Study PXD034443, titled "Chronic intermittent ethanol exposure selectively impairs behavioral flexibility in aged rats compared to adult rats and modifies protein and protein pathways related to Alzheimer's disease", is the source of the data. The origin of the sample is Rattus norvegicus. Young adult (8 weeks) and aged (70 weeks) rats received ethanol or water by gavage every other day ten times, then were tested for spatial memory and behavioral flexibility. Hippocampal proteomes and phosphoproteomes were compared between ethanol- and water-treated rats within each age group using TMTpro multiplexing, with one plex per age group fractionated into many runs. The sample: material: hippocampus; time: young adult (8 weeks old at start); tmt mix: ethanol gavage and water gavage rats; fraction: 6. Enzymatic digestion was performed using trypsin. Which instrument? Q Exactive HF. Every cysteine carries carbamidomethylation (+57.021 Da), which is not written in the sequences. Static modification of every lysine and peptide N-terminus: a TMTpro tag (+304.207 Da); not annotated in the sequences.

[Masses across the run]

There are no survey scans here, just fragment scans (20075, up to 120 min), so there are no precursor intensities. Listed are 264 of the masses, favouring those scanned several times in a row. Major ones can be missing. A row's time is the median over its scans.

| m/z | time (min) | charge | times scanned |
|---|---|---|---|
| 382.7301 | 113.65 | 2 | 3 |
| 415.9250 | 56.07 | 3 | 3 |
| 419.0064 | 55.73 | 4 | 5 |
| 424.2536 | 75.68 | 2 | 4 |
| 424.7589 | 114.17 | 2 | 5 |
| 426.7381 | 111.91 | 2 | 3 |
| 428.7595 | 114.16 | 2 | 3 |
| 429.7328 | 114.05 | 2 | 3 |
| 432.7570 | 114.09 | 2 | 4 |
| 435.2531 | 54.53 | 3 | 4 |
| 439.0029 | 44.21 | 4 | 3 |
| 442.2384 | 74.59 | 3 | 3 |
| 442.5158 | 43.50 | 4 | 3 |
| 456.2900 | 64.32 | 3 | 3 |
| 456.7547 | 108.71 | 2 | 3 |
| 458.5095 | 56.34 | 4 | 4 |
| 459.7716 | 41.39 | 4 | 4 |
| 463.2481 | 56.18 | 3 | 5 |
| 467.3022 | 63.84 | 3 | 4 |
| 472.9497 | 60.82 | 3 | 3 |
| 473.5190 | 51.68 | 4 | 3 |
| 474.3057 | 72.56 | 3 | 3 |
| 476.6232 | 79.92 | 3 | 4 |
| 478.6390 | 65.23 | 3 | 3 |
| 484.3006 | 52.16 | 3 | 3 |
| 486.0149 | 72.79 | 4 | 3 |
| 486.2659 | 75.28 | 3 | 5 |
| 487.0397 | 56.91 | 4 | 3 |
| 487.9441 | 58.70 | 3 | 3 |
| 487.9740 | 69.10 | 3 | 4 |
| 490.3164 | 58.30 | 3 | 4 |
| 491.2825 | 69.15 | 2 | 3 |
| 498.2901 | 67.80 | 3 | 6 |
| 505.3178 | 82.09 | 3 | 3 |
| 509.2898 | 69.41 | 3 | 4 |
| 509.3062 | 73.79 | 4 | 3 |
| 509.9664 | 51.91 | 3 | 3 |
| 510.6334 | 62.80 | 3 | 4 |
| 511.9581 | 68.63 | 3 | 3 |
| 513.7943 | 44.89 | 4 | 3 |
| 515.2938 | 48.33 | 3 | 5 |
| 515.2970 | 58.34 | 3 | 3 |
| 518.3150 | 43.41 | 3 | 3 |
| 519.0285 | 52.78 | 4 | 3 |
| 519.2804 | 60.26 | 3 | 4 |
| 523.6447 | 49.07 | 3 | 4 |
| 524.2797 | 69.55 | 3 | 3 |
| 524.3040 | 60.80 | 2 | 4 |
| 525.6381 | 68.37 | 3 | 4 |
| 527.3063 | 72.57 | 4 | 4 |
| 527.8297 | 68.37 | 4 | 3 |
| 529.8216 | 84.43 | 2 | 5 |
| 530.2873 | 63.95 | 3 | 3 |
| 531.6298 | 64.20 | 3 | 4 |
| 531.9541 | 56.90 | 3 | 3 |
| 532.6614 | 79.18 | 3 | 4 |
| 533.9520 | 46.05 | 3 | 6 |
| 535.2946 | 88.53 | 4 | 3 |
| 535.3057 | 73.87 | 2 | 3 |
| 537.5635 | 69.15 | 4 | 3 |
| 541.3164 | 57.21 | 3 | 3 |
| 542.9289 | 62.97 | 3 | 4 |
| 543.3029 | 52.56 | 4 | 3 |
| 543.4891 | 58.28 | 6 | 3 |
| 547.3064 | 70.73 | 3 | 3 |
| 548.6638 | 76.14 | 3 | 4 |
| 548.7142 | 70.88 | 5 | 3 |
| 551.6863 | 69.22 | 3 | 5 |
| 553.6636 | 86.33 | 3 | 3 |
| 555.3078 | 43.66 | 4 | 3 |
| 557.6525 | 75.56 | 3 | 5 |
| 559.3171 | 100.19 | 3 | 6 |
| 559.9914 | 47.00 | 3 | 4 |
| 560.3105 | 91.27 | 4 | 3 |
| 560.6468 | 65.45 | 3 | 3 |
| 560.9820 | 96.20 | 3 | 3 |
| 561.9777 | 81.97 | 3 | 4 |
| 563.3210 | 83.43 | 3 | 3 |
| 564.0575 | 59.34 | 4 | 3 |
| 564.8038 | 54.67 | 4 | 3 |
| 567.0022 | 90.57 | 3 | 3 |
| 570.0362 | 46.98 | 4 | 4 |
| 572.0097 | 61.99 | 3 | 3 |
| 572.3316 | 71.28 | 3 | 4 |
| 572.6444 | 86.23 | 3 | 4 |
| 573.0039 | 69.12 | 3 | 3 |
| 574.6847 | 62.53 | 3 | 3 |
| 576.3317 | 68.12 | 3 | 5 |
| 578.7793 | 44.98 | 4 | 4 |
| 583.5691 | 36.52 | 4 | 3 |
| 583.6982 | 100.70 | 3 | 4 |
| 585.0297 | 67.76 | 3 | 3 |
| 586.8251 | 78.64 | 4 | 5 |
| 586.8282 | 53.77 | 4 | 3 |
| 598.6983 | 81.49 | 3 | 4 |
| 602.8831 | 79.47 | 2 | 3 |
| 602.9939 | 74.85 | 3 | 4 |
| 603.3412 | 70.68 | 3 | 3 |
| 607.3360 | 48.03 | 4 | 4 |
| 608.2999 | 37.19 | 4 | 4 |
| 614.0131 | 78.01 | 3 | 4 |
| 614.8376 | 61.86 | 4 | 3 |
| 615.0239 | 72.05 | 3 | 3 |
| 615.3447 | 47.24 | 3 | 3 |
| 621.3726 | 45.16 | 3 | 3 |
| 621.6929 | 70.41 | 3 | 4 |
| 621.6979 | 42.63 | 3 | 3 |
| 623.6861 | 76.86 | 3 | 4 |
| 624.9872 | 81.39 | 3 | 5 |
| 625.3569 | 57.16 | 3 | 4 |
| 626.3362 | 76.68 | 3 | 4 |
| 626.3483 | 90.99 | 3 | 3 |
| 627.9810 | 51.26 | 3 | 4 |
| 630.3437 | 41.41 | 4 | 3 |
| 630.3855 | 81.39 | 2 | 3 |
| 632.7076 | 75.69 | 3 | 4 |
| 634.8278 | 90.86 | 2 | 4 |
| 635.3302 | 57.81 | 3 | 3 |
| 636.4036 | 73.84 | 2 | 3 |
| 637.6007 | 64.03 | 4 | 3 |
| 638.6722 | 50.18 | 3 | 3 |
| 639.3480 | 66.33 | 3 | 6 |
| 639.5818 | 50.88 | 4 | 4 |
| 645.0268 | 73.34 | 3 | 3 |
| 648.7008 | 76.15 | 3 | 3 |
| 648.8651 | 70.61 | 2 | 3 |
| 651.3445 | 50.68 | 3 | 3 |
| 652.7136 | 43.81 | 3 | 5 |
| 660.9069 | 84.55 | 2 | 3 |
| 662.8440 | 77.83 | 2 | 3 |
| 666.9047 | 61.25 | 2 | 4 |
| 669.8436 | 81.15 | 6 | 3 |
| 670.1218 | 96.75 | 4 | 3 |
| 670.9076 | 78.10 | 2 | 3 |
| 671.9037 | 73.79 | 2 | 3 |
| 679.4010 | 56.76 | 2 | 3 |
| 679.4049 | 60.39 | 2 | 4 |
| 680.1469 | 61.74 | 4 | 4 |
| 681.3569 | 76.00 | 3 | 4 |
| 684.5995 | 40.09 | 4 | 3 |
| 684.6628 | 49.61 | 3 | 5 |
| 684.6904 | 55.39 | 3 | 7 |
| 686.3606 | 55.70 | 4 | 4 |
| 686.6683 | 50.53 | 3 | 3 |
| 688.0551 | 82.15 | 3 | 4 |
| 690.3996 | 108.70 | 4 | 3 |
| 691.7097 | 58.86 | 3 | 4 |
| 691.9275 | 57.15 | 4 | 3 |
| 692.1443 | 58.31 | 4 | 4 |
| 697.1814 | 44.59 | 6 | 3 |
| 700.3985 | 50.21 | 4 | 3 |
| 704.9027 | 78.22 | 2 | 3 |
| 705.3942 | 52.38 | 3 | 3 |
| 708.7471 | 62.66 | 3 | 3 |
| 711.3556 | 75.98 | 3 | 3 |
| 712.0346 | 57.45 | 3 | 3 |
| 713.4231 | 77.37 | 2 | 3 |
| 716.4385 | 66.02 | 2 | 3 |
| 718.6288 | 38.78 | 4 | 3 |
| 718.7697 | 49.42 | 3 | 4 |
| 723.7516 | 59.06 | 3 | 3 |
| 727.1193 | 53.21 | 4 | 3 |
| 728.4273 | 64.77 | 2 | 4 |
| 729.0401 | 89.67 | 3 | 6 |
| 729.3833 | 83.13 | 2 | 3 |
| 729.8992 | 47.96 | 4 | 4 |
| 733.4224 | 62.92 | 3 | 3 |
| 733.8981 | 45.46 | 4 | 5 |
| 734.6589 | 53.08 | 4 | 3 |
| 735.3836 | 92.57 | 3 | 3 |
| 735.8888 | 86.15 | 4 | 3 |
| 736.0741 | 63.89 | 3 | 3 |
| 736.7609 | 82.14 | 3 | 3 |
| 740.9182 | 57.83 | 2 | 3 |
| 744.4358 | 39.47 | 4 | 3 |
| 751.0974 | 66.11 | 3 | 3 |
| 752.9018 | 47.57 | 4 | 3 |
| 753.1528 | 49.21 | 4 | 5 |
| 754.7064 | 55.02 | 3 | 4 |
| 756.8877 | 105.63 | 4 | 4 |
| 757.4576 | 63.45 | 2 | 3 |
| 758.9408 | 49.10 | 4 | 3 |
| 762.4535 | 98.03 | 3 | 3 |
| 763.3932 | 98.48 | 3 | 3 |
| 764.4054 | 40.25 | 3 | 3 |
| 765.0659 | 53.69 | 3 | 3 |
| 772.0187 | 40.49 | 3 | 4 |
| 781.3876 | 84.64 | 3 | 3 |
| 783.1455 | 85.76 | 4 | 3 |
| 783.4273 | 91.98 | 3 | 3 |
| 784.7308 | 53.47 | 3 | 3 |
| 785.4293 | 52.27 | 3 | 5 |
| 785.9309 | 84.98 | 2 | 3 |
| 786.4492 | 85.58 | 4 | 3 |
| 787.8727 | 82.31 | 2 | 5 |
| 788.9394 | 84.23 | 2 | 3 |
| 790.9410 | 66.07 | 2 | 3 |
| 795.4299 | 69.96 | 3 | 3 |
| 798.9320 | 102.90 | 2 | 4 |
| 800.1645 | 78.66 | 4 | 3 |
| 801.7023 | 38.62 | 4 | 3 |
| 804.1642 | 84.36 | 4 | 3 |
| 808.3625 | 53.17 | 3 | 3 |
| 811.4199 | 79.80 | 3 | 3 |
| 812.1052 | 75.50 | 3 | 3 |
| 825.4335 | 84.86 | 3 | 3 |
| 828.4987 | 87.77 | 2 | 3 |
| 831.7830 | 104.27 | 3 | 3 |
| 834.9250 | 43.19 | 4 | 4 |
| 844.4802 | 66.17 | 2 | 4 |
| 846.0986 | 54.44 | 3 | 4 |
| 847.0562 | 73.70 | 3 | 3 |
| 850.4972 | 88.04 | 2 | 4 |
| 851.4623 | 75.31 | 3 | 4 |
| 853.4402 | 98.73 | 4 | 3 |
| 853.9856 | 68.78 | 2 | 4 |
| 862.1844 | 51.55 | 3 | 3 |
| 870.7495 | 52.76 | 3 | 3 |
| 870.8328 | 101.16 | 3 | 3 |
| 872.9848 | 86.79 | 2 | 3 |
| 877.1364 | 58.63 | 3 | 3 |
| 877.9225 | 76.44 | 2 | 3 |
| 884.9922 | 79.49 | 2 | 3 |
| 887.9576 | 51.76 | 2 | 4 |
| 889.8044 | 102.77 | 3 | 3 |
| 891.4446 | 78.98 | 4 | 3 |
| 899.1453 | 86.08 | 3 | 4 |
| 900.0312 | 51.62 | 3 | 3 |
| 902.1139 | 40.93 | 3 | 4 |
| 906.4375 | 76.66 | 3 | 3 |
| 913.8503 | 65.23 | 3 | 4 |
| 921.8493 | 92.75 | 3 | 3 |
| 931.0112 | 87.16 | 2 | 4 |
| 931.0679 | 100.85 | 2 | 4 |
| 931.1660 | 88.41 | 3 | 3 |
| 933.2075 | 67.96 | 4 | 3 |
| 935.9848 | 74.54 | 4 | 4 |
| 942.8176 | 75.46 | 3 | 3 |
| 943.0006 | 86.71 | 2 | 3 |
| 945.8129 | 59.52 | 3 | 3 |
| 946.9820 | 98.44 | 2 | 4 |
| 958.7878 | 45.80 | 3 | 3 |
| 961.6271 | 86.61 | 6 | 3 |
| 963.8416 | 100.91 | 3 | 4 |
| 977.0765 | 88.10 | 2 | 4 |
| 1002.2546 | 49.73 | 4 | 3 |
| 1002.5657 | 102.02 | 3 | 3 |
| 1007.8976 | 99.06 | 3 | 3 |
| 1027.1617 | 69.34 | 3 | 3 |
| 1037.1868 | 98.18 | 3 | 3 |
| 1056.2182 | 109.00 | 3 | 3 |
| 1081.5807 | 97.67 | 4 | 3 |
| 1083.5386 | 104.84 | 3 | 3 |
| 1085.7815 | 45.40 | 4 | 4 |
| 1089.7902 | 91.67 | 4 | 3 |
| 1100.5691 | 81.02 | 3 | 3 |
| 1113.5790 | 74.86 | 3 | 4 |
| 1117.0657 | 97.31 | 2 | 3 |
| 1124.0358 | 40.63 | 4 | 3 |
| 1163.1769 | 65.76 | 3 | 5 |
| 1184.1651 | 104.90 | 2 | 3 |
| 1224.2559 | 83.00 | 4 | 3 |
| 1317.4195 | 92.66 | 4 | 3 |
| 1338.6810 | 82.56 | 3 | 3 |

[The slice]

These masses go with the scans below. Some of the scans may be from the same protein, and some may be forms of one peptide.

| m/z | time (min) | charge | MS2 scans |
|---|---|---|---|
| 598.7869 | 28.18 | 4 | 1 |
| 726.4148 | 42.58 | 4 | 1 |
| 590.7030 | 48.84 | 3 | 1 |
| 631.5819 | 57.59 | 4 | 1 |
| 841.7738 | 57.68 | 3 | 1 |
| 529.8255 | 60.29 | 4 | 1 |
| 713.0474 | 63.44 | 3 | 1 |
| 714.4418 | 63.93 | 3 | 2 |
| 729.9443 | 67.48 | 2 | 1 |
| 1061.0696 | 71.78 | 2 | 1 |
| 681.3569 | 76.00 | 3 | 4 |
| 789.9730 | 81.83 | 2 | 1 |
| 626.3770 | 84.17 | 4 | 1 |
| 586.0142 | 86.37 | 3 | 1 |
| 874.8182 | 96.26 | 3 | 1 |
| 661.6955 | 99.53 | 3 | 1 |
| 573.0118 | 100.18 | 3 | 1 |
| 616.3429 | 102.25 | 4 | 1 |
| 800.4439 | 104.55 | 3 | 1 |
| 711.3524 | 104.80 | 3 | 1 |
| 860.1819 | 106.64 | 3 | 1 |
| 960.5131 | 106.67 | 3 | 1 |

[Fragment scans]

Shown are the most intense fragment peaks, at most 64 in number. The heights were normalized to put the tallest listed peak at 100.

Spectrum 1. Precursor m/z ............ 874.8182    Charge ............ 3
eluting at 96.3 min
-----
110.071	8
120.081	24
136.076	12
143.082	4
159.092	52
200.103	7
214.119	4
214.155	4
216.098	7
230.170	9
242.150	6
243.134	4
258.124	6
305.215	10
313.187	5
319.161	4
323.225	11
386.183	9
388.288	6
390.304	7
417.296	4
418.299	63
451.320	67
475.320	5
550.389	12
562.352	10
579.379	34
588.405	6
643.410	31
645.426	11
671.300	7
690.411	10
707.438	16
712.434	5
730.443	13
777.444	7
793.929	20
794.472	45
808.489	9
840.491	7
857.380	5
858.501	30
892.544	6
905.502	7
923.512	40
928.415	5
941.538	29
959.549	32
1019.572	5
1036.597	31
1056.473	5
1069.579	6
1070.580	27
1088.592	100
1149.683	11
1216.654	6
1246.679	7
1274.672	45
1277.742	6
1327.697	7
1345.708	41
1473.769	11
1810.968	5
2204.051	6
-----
Matched peaks: 451.320: y1+ +K, 579.379: y2+ +Q, 707.438: y3+ +Q, 794.472: y4+ +S, 923.512: y5+ +E, 1036.597: y6+ +L, 1149.683: y7+ +L, 1277.742: y8+ +Q, 418.299: b1+ +L, 643.410: b3+ +PQ, 730.443: b4+ +S, 858.501: b5+ +Q, 959.549: b6+ +T, 1088.592: b7+ +E, 1274.672: b8+ +W, 1345.708: b9+ +A, 1473.769: b10+ +Q, 562.352: y2-NH3+, 690.411: y3-NH3+, 777.444: y4-NH3+, 905.502: y5-H2O+, 1019.572: y6-NH3+, 712.434: b4-H2O+, 840.491: b5-H2O+, 941.538: b6-H2O+, 1070.580: b7-H2O+, 1327.697: b9-H2O+, 1810.968: b13-H2O+, 390.304: a1+, 1246.679: a8+, 200.103: int. AQ, 214.155: int. QL-CO, 216.098: int. QS, 242.150: int. QL, 243.134: int. LE, 258.124: int. WA, 313.187: int. AQL, 386.183: int. WAQ, 671.300: int. PQSQTE, 159.092: W immonium, 305.215: whole tag
Possible peptides:
1) LPQSQTEWAQLLESQQK | very strong

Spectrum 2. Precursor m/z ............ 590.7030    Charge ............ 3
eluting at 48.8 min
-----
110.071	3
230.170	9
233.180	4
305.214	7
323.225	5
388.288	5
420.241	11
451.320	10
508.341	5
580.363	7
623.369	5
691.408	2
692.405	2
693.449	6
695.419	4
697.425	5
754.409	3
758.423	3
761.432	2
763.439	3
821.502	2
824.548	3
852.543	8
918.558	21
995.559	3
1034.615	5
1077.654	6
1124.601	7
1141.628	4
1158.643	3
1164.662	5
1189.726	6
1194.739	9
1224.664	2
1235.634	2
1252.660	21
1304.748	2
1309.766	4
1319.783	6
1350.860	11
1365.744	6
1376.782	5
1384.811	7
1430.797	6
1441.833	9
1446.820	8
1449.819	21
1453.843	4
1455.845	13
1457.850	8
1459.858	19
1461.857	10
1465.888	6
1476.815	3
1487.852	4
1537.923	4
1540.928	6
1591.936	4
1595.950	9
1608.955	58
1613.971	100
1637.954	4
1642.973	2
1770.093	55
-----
Matched peaks: 451.320: y1+ +K, 580.363: y2+ +E, 693.449: y3+ +L, 821.502: y4+ +Q, 918.558: y5+ +P, 1350.860: y6+ +K, 420.241: b1+ +D, 852.543: b2+ +K, 1077.654: b4+ +PQ, 1319.783: b6+ +LE, 824.548: a2+, 1770.093: precursor+, 305.214: whole tag
Possible peptides:
1) DKPQLEK | very strong

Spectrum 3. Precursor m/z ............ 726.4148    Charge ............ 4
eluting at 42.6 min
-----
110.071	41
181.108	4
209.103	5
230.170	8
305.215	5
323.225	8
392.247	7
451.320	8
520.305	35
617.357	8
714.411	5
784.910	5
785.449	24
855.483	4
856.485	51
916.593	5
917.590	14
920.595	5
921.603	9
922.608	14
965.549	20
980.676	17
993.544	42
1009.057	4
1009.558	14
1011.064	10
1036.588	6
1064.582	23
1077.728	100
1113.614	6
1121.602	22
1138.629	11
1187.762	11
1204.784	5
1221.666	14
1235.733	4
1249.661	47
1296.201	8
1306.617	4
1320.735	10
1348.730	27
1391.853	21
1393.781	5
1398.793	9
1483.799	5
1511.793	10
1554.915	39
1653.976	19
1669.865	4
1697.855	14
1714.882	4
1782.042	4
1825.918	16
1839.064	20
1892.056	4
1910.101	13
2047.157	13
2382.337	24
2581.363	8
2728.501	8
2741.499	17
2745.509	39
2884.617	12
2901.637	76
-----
Matched peaks: 451.320: y1+ +K, 980.676: y3+ +PK, 1077.728: y4+ +P, 1391.853: y7+ +GEQ, 1554.915: y8+ +Y, 1653.976: y9+ +V, 1782.042: y10+ +Q, 1839.064: y11+ +G, 1910.101: y12+ +A, 2047.157: y13+ +H, 392.247: b1+ +S, 520.305: b2+ +Q, 617.357: b3+ +P, 714.411: b4+ +P, 785.449: b5+ +A, 856.485: b6+ +A, 993.544: b7+ +H, 1064.582: b8+ +A, 1121.602: b9+ +G, 1249.661: b10+ +Q, 1348.730: b11+ +V, 1511.793: b12+ +Y, 784.910: b13++ +G, 1697.855: b14+ +E, 1825.918: b15+ +Q, 965.549: a7+, 1036.588: a8+, 1221.666: a10+, 1320.735: a11+, 1483.799: a12+, 1669.865: a14+, 181.108: int. AH-CO, 209.103: int. AH, 110.071: H immonium, 305.215: whole tag
Possible peptides:
1) SQPPAAHAGQVYGEQPPKK | very strong

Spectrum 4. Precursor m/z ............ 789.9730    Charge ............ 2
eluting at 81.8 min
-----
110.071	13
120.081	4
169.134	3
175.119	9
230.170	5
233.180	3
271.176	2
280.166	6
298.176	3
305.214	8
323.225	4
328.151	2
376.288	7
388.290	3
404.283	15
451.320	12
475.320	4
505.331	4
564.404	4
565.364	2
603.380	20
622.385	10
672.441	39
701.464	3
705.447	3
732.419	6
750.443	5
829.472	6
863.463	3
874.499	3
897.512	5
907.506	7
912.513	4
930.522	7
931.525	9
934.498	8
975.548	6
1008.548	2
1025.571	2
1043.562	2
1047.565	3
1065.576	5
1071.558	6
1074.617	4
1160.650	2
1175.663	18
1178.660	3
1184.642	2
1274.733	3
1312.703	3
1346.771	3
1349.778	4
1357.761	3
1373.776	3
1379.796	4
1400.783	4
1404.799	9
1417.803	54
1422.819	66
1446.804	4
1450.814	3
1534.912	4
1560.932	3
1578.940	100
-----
Matched peaks: 175.119: y1+ +R, 672.441: y6+, 874.499: y8+ +SD, 975.548: y9+ +T, 1074.617: y10+ +V, 1175.663: y11+ +T, 404.283: b1+ +V, 505.331: b2+ +T, 705.447: b4+ +VT, 907.506: b6+ +SD, 1065.576: b8+ +GT, 1178.660: b9+ +L, 271.176: y2-NH3+, 1047.565: b8-H2O+, 1160.650: b9-H2O+, 376.288: a1+, 1578.940: precursor+, 305.214: whole tag
Possible peptides:
1) VTVTSDGTLIIR | very strong

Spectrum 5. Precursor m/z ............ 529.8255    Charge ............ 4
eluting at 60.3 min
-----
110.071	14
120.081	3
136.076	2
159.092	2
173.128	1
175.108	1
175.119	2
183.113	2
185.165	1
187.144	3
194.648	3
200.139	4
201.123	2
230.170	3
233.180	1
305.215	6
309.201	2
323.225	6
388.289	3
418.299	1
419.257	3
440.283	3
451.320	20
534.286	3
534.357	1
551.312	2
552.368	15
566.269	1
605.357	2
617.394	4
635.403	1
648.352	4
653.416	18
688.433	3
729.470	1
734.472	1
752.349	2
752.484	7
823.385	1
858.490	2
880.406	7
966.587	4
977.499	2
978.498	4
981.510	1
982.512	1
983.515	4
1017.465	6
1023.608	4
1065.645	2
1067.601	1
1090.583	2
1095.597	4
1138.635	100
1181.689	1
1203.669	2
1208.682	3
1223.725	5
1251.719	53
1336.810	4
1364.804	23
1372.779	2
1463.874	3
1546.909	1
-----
Matched peaks: 451.320: y1+ +K, 552.368: y2+ +T, 653.416: y3+ +T, 752.484: y4+ +V, 419.257: b1+ +N, 534.286: b2+ +D, 966.587: b3+ +K, 1023.608: b4+ +G, 1138.635: b5+ +D, 1251.719: b6+ +I, 1364.804: b7+ +I, 1463.874: b8+ +V, 534.357: y2-H2O+, 635.403: y3-H2O+, 734.472: y4-H2O+, 1546.909: b9-H2O+, 1223.725: a6+, 1336.810: a7+, 173.128: int. VT-CO, 183.113: int. VT-H2O, 201.123: int. VT, 605.357: int. DKG, 305.215: whole tag
Possible peptides:
1) NDKGDIIVTTK | very strong

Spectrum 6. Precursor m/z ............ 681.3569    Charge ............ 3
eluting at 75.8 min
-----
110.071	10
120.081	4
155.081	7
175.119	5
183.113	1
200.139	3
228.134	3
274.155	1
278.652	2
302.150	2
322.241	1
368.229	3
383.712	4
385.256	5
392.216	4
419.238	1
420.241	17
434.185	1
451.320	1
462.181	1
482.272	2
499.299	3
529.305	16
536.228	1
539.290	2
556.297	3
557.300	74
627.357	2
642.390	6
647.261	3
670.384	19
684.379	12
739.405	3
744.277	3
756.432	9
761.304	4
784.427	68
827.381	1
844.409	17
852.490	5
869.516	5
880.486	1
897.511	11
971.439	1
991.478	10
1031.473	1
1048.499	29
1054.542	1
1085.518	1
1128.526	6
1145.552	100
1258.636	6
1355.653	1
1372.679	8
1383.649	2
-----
Matched peaks: 175.119: y1+ +R, 385.256: y3+ +PL, 499.299: y4+ +N, 627.357: y5+ +Q, 684.379: y6+ +G, 844.409: y7+ +C, 991.478: y8+ +F, 1048.499: y9+ +G, 1145.552: y10+ +P, 1258.636: y11+ +L, 1372.679: y12+ +N, 420.241: b1+ +D, 557.300: b2+ +H, 670.384: b3+ +I, 784.427: b4+ +N, 897.511: b5+ +L, 368.229: y3-NH3+, 482.272: y4-NH3+, 827.381: y7-NH3+, 1031.473: y9-NH3+, 1128.526: y10-NH3+, 1355.653: y12-NH3+, 539.290: b2-H2O+, 383.712: b4-H2O++, 880.486: b5-NH3+, 529.305: a2+, 642.390: a3+, 756.432: a4+, 869.516: a5+, 155.081: int. PG, 200.139: int. IN-CO, 228.134: int. IN, 302.150: int. PGF, 462.181: int. PGFC, 647.261: int. PGFCGQ, 110.071: H immonium, 120.081: F immonium
Possible peptides:
1) DHINLPGFCGQNPLR | very strong

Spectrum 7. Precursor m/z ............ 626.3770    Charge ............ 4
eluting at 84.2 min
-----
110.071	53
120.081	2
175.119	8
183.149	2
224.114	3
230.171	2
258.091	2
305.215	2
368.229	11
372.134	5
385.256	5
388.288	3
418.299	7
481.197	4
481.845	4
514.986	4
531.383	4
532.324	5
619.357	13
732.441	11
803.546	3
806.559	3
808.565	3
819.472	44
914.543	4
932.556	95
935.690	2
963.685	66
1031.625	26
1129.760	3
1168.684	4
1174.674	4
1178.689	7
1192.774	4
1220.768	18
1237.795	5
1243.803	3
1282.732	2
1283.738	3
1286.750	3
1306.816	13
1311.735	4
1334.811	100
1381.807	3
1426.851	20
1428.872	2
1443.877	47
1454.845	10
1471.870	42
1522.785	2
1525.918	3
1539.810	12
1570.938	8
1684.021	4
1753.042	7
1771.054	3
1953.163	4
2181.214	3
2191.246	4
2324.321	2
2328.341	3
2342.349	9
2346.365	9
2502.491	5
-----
Matched peaks: 175.119: y1+ +R, 385.256: y3+ +PI, 532.324: y4+ +F, 619.357: y5+ +S, 732.441: y6+ +L, 819.472: y7+ +S, 932.556: y8+ +L, 1031.625: y9+ +V, 1168.684: y10+ +H, 1282.732: y11+ +N, 1539.810: y13+ +PC, 418.299: b1+ +I, 531.383: b2+ +I, 963.685: b3+ +K, 1220.768: b5+ +PC, 1334.811: b6+ +N, 1471.870: b7+ +H, 1570.938: b8+ +V, 1684.021: b9+ +L, 1771.054: b10+ +S, 368.229: y3-NH3+, 914.543: y8-H2O+, 1522.785: y13-NH3+, 1454.845: b7-NH3+, 1753.042: b10-H2O+, 1953.163: b12-H2O+, 935.690: a3+, 1192.774: a5+, 1306.816: a6+, 1443.877: a7+, 2502.491: precursor+, 258.091: int. PC, 372.134: int. PCN, 110.071: H immonium, 120.081: F immonium, 305.215: whole tag, 1283.738: y11+ iso1
Possible peptides:
1) IIKPCNHVLSLSFPIR | very strong

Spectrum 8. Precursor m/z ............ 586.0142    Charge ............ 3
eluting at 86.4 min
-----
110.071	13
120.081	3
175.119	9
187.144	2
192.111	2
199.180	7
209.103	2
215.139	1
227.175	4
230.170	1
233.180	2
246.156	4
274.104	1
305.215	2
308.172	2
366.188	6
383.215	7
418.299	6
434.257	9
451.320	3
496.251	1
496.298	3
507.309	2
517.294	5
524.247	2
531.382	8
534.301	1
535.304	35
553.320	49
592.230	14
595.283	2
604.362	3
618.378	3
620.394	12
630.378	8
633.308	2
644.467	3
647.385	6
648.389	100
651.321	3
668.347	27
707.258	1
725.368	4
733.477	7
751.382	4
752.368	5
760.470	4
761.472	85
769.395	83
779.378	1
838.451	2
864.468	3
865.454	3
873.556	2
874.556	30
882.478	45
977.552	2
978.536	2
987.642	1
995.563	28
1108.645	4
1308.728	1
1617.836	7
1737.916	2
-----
Matched peaks: 175.119: y1+ +R, 246.156: y2+ +A, 383.215: y3+ +H, 192.111: y3++, 496.298: y4+ +L, 553.320: y5+ +G, 668.347: y6+ +N(deam), 769.395: y7+ +T, 882.478: y8+ +I, 995.563: y9+ +L, 1108.645: y10+ +I, 434.257: b1+ +E, 535.304: b2+ +T, 648.389: b3+ +L, 761.472: b4+ +I, 874.556: b5+ +L, 987.642: b6+ +I, 366.188: y3-NH3+, 651.321: y6-NH3+, 751.382: y7-H2O+, 752.368: y7-NH3+, 864.468: y8-H2O+, 865.454: y8-NH3+, 977.552: y9-H2O+, 978.536: y9-NH3+, 517.294: b2-H2O+, 630.378: b3-H2O+, 507.309: a2+, 620.394: a3+, 733.477: a4+, 187.144: int. TL-CO, 199.180: int. LI-CO, 209.103: int. HA, 215.139: int. TL, 227.175: int. LI, 274.104: int. TN(deam)G, 308.172: int. GLH, 110.071: H immonium, 305.215: whole tag
Possible peptides:
1) ETLILITN(deam)GLHAR | very strong

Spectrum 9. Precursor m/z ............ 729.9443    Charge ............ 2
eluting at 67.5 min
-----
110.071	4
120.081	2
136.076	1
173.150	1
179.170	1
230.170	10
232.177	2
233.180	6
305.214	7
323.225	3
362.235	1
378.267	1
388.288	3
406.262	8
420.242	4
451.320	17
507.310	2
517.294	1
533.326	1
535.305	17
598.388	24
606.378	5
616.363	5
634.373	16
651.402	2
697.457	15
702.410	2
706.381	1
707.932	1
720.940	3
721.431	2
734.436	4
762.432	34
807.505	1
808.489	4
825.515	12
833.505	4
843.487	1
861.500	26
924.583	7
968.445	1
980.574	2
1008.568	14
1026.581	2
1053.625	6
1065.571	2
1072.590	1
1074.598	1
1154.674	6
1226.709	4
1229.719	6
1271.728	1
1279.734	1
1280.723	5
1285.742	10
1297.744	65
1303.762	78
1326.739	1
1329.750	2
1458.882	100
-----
Matched peaks: 451.320: y1+ +K, 598.388: y2+ +F, 697.457: y3+ +V, 825.515: y4+ +Q, 924.583: y5+ +V, 1053.625: y6+ +E, 406.262: b1+ +T, 535.305: b2+ +E, 634.373: b3+ +V, 762.432: b4+ +Q, 861.500: b5+ +V, 1008.568: b6+ +F, 807.505: y4-H2O+, 808.489: y4-NH3+, 517.294: b2-H2O+, 616.363: b3-H2O+, 843.487: b5-H2O+, 378.267: a1+, 507.310: a2+, 606.378: a3+, 734.436: a4+, 833.505: a5+, 980.574: a6+, 720.940: precursor-H2O++, 721.431: precursor-NH3++, 1458.882: precursor+, 120.081: F immonium, 305.214: whole tag
Possible peptides:
1) TEVQVFK | very strong

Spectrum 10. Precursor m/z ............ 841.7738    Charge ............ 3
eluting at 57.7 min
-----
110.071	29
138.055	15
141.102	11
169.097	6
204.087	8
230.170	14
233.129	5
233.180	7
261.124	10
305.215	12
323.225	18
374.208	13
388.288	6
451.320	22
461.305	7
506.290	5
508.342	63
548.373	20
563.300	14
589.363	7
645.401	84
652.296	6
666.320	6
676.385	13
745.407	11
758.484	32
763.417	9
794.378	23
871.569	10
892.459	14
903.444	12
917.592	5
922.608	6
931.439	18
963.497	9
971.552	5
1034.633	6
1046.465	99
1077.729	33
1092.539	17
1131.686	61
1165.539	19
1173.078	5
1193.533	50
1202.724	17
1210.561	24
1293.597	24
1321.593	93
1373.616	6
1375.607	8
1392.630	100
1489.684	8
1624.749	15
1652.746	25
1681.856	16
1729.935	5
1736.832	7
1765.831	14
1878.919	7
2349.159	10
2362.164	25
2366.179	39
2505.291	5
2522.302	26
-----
Matched peaks: 451.320: y1+ +K, 508.342: y2+ +G, 645.401: y3+ +H, 758.484: y4+ +L, 871.569: y5+ +L, 1034.633: y6+ +Y, 1131.686: y7+ +P, 1202.724: y8+ +A, 1729.935: y12+, 506.290: b2+ +SN, 666.320: b3+ +C, 794.378: b4+ +Q, 931.439: b5+ +H, 1046.465: b6+ +D, 1193.533: b7+ +F, 1321.593: b8+ +Q, 1392.630: b9+ +A, 1489.684: b10+ +P, 1652.746: b11+ +Y, 1765.831: b12+ +L, 1878.919: b13+ +L, 652.296: b8-H2O++, 1375.607: b9-NH3+, 903.444: a5+, 1165.539: a7+, 1293.597: a8+, 1624.749: a11+, 141.102: int. AP-CO, 169.097: int. AP, 233.129: int. PY-CO, 261.124: int. PY, 374.208: int. PYL, 110.071: H immonium, 305.215: whole tag
Possible peptides:
1) SNCQHDFQAPYLLHGK | very strong

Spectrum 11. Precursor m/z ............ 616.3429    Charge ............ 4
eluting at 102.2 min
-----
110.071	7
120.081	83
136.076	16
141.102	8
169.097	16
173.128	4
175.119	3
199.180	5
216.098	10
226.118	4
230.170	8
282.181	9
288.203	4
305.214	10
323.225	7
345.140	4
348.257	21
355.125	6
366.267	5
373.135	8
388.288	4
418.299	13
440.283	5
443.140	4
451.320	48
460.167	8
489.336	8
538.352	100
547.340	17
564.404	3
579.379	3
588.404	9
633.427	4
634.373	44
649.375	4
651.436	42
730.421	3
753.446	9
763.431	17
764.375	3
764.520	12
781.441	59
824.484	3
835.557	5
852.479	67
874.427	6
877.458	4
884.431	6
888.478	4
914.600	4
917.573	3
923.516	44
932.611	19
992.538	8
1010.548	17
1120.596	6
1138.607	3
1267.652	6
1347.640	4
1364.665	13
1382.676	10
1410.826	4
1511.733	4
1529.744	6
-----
Matched peaks: 451.320: y1+ +K, 538.352: y2+ +S, 651.436: y3+ +L, 764.520: y4+ +L, 835.557: y5+ +A, 932.611: y6+ +P, 418.299: b1+ +I, 547.340: b2+ +E, 634.373: b3+ +S, 781.441: b4+ +F, 852.479: b5+ +A, 923.516: b6+ +A, 1010.548: b7+ +S, 1138.607: b8+ +Q, 1267.652: b9+ +E, 1382.676: b10+ +D, 1529.744: b11+ +F, 633.427: y3-H2O+, 914.600: y6-H2O+, 763.431: b4-H2O+, 992.538: b7-H2O+, 1120.596: b8-H2O+, 1364.665: b10-H2O+, 1511.733: b11-H2O+, 753.446: a4+, 824.484: a5+, 141.102: int. PA-CO, 169.097: int. PA, 216.098: int. SQ, 282.181: int. PAL, 345.140: int. SQE, 355.125: int. QED-H2O, 373.135: int. QED, 460.167: int. SQED, 120.081: F immonium, 305.214: whole tag
Possible peptides:
1) IESFAASQEDFPALLSK at M+1 | very strong

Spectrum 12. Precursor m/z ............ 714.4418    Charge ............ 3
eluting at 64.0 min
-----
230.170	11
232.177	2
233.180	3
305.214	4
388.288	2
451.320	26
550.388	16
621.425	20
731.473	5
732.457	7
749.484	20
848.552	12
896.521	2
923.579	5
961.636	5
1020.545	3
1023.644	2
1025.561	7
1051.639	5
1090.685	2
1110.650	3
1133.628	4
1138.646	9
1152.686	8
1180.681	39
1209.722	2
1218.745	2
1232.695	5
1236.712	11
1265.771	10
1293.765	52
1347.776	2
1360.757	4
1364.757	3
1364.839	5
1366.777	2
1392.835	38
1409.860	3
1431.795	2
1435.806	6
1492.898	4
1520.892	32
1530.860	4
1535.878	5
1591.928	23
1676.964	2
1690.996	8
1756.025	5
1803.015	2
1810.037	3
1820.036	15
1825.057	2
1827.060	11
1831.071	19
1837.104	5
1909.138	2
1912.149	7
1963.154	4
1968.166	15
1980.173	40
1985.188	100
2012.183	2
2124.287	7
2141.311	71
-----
Matched peaks: 451.320: y1+ +K, 550.388: y2+ +V, 621.425: y3+ +A, 749.484: y4+ +Q, 848.552: y5+ +V, 961.636: y6+ +L, 1090.685: y7+ +E, 1218.745: y8+ +Q, 1347.776: y9+ +E, 923.579: b3+ +GKE, 1051.639: b4+ +Q, 1180.681: b5+ +E, 1293.765: b6+ +L, 1392.835: b7+ +V, 1520.892: b8+ +Q, 1591.928: b9+ +A, 1690.996: b10+ +V, 731.473: y4-H2O+, 732.457: y4-NH3+, 1023.644: a4+, 1152.686: a5+, 1265.771: a6+, 1364.839: a7+, 1492.898: a8+, 2141.311: precursor+, 305.214: whole tag
Possible peptides:
1) GKEQELVQAVK | very strong

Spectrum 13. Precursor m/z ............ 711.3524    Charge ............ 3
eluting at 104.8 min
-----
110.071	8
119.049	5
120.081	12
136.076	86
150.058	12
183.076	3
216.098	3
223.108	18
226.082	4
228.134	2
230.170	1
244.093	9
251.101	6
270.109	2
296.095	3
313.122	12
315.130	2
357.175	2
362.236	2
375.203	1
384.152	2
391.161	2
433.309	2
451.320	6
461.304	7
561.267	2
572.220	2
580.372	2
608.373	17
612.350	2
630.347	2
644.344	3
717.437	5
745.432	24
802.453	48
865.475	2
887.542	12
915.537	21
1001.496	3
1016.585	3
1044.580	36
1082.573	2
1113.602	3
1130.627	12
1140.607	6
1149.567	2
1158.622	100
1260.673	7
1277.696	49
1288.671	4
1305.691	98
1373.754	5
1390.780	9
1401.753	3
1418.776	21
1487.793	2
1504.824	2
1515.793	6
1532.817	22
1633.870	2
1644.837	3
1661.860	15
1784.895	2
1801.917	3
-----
Matched peaks: 150.058: y1+ +M, 313.122: y2+ +Y, 362.236: b1+ +G, 461.304: b2+ +V, 608.373: b3+ +F, 745.432: b4+ +H, 802.453: b5+ +G, 915.537: b6+ +I, 1044.580: b7+ +E, 1158.622: b8+ +N, 1305.691: b9+ +F, 1418.776: b10+ +I, 1532.817: b11+ +N, 1661.860: b12+ +E, 1140.607: b8-H2O+, 1288.671: b9-NH3+, 644.344: b9-H2O++, 1401.753: b10-NH3+, 1515.793: b11-NH3+, 1644.837: b12-NH3+, 1801.917: b14-H2O+, 433.309: a2+, 580.372: a3+, 717.437: a4+, 887.542: a6+, 1016.585: a7+, 1130.627: a8+, 1277.696: a9+, 1390.780: a10+, 1504.824: a11+, 1633.870: a12+, 216.098: int. EN-CO, 223.108: int. SY-CO, 226.082: int. EN-H2O, 228.134: int. IN, 244.093: int. EN, 251.101: int. SY, 315.130: int. NEA, 357.175: int. IEN, 375.203: int. NFI, 391.161: int. ENF, 110.071: H immonium, 120.081: F immonium, 136.076: Y immonium
Possible peptides:
1) GVFHGIENFINEASYM | very strong

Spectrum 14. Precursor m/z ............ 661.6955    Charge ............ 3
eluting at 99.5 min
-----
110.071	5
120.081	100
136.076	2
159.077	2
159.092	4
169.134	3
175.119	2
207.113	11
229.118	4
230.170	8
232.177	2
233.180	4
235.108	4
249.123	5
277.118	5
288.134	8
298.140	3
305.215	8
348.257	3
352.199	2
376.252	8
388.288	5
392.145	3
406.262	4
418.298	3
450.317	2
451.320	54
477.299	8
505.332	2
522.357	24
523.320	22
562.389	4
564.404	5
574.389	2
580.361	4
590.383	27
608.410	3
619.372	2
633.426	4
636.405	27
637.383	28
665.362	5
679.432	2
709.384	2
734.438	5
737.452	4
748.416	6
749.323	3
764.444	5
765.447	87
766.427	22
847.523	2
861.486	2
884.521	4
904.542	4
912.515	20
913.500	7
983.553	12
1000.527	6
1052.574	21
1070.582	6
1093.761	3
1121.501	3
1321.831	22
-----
Matched peaks: 451.320: y1+ +K, 522.357: y2+ +A, 637.383: y3+ +D, 766.427: y4+ +E, 913.500: y5+ +F, 1000.527: y6+ +S, 376.252: b1+ +A, 523.320: b2+ +F, 636.405: b3+ +I, 765.447: b4+ +E, 912.515: b5+ +F, 983.553: b6+ +A, 1070.582: b7+ +S, 505.332: y2-NH3+, 619.372: y3-H2O+, 748.416: y4-H2O+, 1052.574: b7-H2O+, 348.257: a1+, 608.410: a3+, 737.452: a4+, 884.521: a5+, 159.077: int. AS, 207.113: int. SF-CO, 235.108: int. SF, 249.123: int. EF-CO, 277.118: int. EF, 392.145: int. FED, 120.081: F immonium, 305.215: whole tag
Possible peptides:
1) AFIEFASFEDAK | very strong

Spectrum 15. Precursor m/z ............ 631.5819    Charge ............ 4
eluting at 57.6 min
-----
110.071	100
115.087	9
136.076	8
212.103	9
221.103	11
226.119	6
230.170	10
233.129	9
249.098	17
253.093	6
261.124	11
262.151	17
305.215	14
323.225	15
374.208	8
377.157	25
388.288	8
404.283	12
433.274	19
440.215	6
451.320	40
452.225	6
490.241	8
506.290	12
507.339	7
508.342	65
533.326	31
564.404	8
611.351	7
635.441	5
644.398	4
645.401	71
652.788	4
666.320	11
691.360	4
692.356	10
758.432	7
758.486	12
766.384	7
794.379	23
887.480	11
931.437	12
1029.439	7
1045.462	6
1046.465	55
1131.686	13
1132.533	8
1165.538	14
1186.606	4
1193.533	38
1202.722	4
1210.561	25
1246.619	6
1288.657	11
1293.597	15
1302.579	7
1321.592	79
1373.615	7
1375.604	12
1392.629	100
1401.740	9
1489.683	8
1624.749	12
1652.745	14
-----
The same neutral mass as scan 10, at another charge and at about the same time. Shared peaks include scan 10's b10+, b11+, y1+, y2+, y3+, y4+, y7+ and y8+.
Matched peaks: 451.320: y1+ +K, 508.342: y2+ +G, 645.401: y3+ +H, 758.486: y4+ +L, 1131.686: y7+ +PYL, 1202.722: y8+ +A, 506.290: b2+ +SN, 666.320: b3+ +C, 794.379: b4+ +Q, 931.437: b5+ +H, 1046.465: b6+ +D, 1193.533: b7+ +F, 1321.592: b8+ +Q, 1392.629: b9+ +A, 1489.683: b10+ +P, 1652.745: b11+ +Y, 1029.439: b6-NH3+, 652.788: b8-NH3++, 1375.604: b9-NH3+, 766.384: a4+, 1165.538: a7+, 1293.597: a8+, 1624.749: a11+, 233.129: int. PY-CO, 253.093: int. HD, 261.124: int. PY, 374.208: int. PYL, 110.071: H immonium, 136.076: Y immonium, 305.215: whole tag
Possible peptides:
1) SNCQHDFQAPYLLHGK | very strong

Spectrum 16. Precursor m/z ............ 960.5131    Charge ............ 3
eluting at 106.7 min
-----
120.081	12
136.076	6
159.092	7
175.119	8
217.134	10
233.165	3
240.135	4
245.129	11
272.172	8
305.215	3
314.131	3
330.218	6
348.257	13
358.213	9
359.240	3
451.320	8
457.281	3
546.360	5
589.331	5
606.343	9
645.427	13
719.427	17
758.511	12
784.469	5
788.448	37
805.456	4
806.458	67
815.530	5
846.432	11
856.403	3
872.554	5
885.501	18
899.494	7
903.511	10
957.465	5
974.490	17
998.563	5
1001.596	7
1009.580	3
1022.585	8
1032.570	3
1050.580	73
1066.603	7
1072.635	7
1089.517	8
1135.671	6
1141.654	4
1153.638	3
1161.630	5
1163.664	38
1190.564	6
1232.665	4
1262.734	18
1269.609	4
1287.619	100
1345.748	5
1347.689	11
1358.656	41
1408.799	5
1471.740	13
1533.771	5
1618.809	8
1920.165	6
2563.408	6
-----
Matched peaks: 175.119: y1+ +R, 272.172: y2+ +P, 784.469: y7+, 899.494: y8+ +D, 998.563: y9+ +V, 1161.630: y10+ +Y, 1347.689: y12+ +GE, 1533.771: y13+ +W, 546.360: b2+ +QL, 645.427: b3+ +V, 758.511: b4+ +I, 815.530: b5+ +G, 872.554: b6+ +G, 1001.596: b7+ +E, 1072.635: b8+ +A, 1232.665: b9+ +C, 1345.748: b10+ +L, 136.076: Y immonium, 159.092: W immonium, 305.215: whole tag
Possible peptides:
1) QLVIGGEACLWGEYVDATNLIPR at M+1 | very strong

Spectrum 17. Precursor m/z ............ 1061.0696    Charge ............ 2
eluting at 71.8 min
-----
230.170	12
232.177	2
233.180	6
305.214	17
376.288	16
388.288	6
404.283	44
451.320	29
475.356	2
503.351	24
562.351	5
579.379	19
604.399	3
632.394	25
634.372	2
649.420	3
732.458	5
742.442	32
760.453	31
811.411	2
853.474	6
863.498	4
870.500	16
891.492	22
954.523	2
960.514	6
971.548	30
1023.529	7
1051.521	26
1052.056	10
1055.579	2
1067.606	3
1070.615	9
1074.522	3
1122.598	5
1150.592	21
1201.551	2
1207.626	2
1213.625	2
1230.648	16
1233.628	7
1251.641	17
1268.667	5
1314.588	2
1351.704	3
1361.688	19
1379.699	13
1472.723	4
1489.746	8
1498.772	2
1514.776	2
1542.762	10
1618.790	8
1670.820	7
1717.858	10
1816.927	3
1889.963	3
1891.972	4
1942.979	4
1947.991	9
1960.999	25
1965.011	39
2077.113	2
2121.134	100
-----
Matched peaks: 451.320: y1+ +K, 579.379: y2+ +Q, 742.442: y3+ +Y, 870.500: y4+ +Q, 971.548: y5+ +T, 1070.615: y6+ +V, 1230.648: y7+ +C, 1361.688: y8+ +M, 1489.746: y9+ +Q, 1618.790: y10+ +E, 1717.858: y11+ +V, 404.283: b1+ +V, 503.351: b2+ +V, 632.394: b3+ +E, 760.453: b4+ +Q, 891.492: b5+ +M, 1051.521: b6+ +C, 1150.592: b7+ +V, 1251.641: b8+ +T, 1379.699: b9+ +Q, 1542.762: b10+ +Y, 1670.820: b11+ +Q, 562.351: y2-NH3+, 853.474: y4-NH3+, 954.523: y5-NH3+, 1213.625: y7-NH3+, 1472.723: y9-NH3+, 1233.628: b8-H2O+, 376.288: a1+, 475.356: a2+, 604.399: a3+, 732.458: a4+, 863.498: a5+, 1023.529: a6+, 1122.598: a7+, 1351.704: a9+, 1514.776: a10+, 1052.056: precursor-H2O++, 2121.134: precursor+, 305.214: whole tag
Possible peptides:
1) VVEQMCVTQYQK | very strong

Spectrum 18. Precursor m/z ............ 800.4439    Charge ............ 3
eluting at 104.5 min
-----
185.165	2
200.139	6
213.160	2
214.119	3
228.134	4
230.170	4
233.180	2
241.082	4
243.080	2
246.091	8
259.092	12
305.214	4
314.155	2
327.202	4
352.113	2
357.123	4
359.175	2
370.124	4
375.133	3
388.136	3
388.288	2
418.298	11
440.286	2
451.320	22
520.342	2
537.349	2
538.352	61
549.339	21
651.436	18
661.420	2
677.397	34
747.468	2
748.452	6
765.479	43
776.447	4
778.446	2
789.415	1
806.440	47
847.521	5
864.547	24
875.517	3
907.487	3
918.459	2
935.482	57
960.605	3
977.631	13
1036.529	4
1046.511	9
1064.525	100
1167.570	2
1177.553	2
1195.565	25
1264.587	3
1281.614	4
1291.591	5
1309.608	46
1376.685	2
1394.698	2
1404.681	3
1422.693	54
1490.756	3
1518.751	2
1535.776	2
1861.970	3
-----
Matched peaks: 451.320: y1+ +K, 538.352: y2+ +S, 651.436: y3+ +L, 765.479: y4+ +N, 864.547: y5+ +V, 977.631: y6+ +L, 418.298: b1+ +L, 549.339: b2+ +M, 677.397: b3+ +Q, 806.440: b4+ +E, 935.482: b5+ +E, 1064.525: b6+ +E, 1195.565: b7+ +M, 1309.608: b8+ +N, 1422.693: b9+ +I, 1535.776: b10+ +L, 1861.970: b13+ +VNL, 520.342: y2-H2O+, 747.468: y4-H2O+, 748.452: y4-NH3+, 847.521: y5-NH3+, 960.605: y6-NH3+, 537.349: y7-NH3++, 789.415: b4-NH3+, 918.459: b5-NH3+, 1046.511: b6-H2O+, 1177.553: b7-H2O+, 1291.591: b8-H2O+, 1404.681: b9-H2O+, 1518.751: b10-NH3+, 778.446: a4+, 907.487: a5+, 1036.529: a6+, 1167.570: a7+, 1281.614: a8+, 1394.698: a9+, 185.165: int. LV-CO, 200.139: int. NI-CO, 213.160: int. LV, 214.119: int. VN, 228.134: int. NI, 241.082: int. EE-H2O, 246.091: int. MN, 259.092: int. EE, 327.202: int. LVN, 357.123: int. EMN-H2O, 359.175: int. MNI, 370.124: int. EEE-H2O, 375.133: int. EMN, 388.136: int. EEE, 440.286: int. NILV, 305.214: whole tag
Possible peptides:
1) LMQEEEMNILVNLSK | very strong

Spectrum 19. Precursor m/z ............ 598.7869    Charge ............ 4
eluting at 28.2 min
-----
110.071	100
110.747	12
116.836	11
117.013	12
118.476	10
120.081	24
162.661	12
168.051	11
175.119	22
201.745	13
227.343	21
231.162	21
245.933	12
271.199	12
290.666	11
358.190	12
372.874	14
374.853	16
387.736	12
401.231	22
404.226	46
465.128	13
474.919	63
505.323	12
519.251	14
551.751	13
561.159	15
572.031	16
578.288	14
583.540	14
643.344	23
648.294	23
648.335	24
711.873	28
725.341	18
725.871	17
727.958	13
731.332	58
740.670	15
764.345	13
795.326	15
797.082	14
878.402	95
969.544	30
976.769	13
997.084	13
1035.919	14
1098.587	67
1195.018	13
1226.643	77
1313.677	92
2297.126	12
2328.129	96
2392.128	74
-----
Matched peaks: 175.119: y1+ +R, 404.226: y4+ +GTA, 519.251: y5+ +D, 648.294: y6+ +E, 795.326: y7+ +M(ox), 231.162: b1++ +R, 401.231: b5++, 969.544: b7+ +PA, 1098.587: b8+ +E, 1226.643: b9+ +Q, 1313.677: b10+ +S, 725.871: b11++ +H, 731.332: y7-CH4SO+, 878.402: y8-CH4SO+, 648.335: b10-H2O++, 2392.128: precursor+, 110.071: H immonium, 120.081: F immonium
Possible peptides:
1) RGPGEPAEQSHFM(ox)EDGTAR | very strong

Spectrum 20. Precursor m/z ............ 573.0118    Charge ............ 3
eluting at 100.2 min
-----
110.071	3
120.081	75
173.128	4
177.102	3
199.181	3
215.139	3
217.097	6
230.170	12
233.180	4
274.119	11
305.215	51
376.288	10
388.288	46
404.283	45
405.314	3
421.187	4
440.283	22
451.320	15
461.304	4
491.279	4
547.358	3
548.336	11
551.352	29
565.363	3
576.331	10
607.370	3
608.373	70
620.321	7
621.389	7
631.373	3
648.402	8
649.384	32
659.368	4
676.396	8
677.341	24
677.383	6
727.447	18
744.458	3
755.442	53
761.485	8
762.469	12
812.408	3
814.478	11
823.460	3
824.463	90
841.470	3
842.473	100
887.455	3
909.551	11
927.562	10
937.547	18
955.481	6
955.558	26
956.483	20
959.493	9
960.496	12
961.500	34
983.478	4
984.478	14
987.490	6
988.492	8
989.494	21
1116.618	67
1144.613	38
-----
Matched peaks: 451.320: y1+ +K, 548.336: y2+ +N(-nh3), 649.384: y3+ +T, 762.469: y4+ +I, 404.283: b1+ +V, 551.352: b2+ +F, 608.373: b3+ +G, 755.442: b4+ +F, 842.473: b5+ +S, 955.558: b6+ +L, 631.373: y3-H2O+, 744.458: y4-H2O+, 824.463: b5-H2O+, 937.547: b6-H2O+, 376.288: a1+, 727.447: a4+, 814.478: a5+, 927.562: a6+, 215.139: int. IT, 120.081: F immonium, 305.215: whole tag
Possible peptides:
1) VFGFSLITN(-nh3)K | weak

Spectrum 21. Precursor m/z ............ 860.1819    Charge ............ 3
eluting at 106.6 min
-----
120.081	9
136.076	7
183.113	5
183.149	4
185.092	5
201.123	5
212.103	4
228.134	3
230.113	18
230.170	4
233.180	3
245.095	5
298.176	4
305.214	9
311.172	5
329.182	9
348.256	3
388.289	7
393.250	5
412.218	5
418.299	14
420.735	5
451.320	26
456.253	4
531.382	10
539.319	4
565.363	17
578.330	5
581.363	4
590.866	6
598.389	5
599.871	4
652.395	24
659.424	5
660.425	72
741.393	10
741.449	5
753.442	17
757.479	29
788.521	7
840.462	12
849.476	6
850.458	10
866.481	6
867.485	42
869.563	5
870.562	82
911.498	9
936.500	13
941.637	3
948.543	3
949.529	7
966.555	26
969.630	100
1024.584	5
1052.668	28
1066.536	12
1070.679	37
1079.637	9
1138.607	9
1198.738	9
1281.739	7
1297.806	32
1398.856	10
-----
Matched peaks: 451.320: y1+ +K, 565.363: y2+ +N, 652.395: y3+ +S, 753.442: y4+ +T, 867.485: y5+ +N, 966.555: y6+ +V, 1079.637: y7+ +L, 1281.739: y9+ +TT, 1024.584: y16++, 418.299: b1+ +L, 531.382: b2+ +L, 660.425: b3+ +E, 757.479: b4+ +P, 870.562: b5+ +L, 969.630: b6+ +V, 1070.679: b7+ +T, 1198.738: b8+ +Q, 1297.806: b9+ +V, 1398.856: b10+ +T, 849.476: y5-H2O+, 850.458: y5-NH3+, 948.543: y6-H2O+, 949.529: y6-NH3+, 1052.668: b7-H2O+, 941.637: a6+, 183.113: int. VT-H2O, 201.123: int. VT, 212.103: int. TQ-H2O, 228.134: int. QV, 230.113: int. TQ, 311.172: int. VTQ-H2O, 329.182: int. VTQ, 539.319: int. PLVTQ, 305.214: whole tag
Possible peptides:
1) LLEPLVTQVTTLVNTSNK | very strong

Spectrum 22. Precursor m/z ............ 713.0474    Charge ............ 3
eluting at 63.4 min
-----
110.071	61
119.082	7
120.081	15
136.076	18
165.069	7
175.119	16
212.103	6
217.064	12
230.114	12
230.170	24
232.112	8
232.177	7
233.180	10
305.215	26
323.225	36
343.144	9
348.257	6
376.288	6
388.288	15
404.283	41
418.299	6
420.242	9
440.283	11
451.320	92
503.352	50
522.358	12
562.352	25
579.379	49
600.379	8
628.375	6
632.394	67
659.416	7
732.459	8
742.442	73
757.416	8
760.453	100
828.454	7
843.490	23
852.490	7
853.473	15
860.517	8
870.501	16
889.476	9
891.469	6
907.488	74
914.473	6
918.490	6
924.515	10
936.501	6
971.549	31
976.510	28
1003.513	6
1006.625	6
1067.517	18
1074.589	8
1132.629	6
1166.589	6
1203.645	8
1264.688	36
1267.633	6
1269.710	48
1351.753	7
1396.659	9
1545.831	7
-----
Compared with scan 17, the neutral mass is about 16.00 Da heavier. The peaks in common include that scan's b2+, b3+, b4+, y1+, y2+, y3+, y4+ and y5+. Shifted by that mass: that scan's b5+ to 907.488, b6+ to 1067.517, b7+ to 1166.589, b8+ to 1267.633.
Matched peaks: 451.320: y1+ +K, 579.379: y2+ +Q, 742.442: y3+ +Y, 870.501: y4+ +Q, 971.549: y5+ +T, 404.283: b1+ +V, 503.352: b2+ +V, 632.394: b3+ +E, 760.453: b4+ +Q, 907.488: b5+ +M(ox), 1067.517: b6+ +C, 1166.589: b7+ +V, 1267.633: b8+ +T, 562.352: y2-NH3+, 852.490: y4-H2O+, 853.473: y4-NH3+, 843.490: b5-CH4SO+, 889.476: b5-H2O+, 376.288: a1+, 732.459: a4+, 212.103: int. TQ-H2O, 230.114: int. TQ, 136.076: Y immonium, 305.215: whole tag
Possible peptides:
1) VVEQM(ox)CVTQYQK | very strong

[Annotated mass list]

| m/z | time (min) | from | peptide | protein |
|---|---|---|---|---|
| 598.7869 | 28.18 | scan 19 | RGPGEPAEQSHFM(ox)EDGTAR | Caskin1 |
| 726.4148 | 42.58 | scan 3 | SQPPAAHAGQVYGEQPPKK | Caskin1 |
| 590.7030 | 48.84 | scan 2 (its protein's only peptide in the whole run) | DKPQLEK | Hexb (rests on one peptide) |
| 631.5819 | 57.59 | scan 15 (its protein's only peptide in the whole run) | SNCQHDFQAPYLLHGK | Micos10 (rests on one peptide) |
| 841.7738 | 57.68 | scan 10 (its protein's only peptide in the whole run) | SNCQHDFQAPYLLHGK | Micos10 (rests on one peptide) |
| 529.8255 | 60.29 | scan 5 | NDKGDIIVTTK | Exoc2 |
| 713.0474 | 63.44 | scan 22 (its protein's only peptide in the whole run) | VVEQM(ox)CVTQYQK | Prnp (rests on one peptide) |
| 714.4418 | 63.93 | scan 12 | GKEQELVQAVK | Caskin1 |
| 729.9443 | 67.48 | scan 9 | TEVQVFK | Exoc2 |
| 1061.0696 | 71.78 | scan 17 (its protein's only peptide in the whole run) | VVEQMCVTQYQK | Prnp (rests on one peptide) |
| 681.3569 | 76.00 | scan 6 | DHINLPGFCGQNPLR | Pnp |
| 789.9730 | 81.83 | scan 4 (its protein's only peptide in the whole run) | VTVTSDGTLIIR | Cntn2 (rests on one peptide) |
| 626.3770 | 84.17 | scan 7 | IIKPCNHVLSLSFPIR | Glud1 |
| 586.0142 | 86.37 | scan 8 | ETLILITN(deam)GLHAR | Hapln2 |
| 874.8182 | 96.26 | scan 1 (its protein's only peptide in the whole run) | LPQSQTEWAQLLESQQK | Gramd1b (rests on one peptide) |
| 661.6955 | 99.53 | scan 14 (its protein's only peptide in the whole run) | AFIEFASFEDAK | Ncl (rests on one peptide) |
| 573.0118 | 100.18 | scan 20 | VFGFSLITN(-nh3)K (uncertain) | Pnp, if the peptide is right |
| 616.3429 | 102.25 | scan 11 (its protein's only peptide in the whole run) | IESFAASQEDFPALLSK at M+1 | Fhip1b (rests on one peptide) |
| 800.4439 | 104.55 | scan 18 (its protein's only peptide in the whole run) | LMQEEEMNILVNLSK | Pde1a (rests on one peptide) |
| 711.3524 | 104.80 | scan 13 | GVFHGIENFINEASYM | Glud1 |
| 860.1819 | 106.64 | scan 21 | LLEPLVTQVTTLVNTSNK | Ctnna2 |
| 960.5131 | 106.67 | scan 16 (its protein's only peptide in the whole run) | QLVIGGEACLWGEYVDATNLIPR at M+1 | Hexb (rests on one peptide) |

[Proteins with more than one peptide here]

- Scans 2 and 16: 2 peptides of Beta-hexosaminidase subunit beta (Hexb, Q6AXR4). These scans cover residues 98-104 and 457-479 of its 537 residues.
- Scans 3, 12 and 19: 3 peptides of Caskin-1 (Caskin1, Q8VHK2). These scans cover residues 2-12, 446-464 and 1080-1098 of its 1430 residues.
- Scans 5 and 9: 2 peptides of Exocyst complex component 2 (Exoc2, O54921). These scans cover residues 69-79 and 316-322 of its 924 residues.
- Scans 7 and 13: 2 peptides of Glutamate dehydrogenase 1, mitochondrial (Glud1, P10860). These scans cover residues 108-123 and 275-290 of its 558 residues.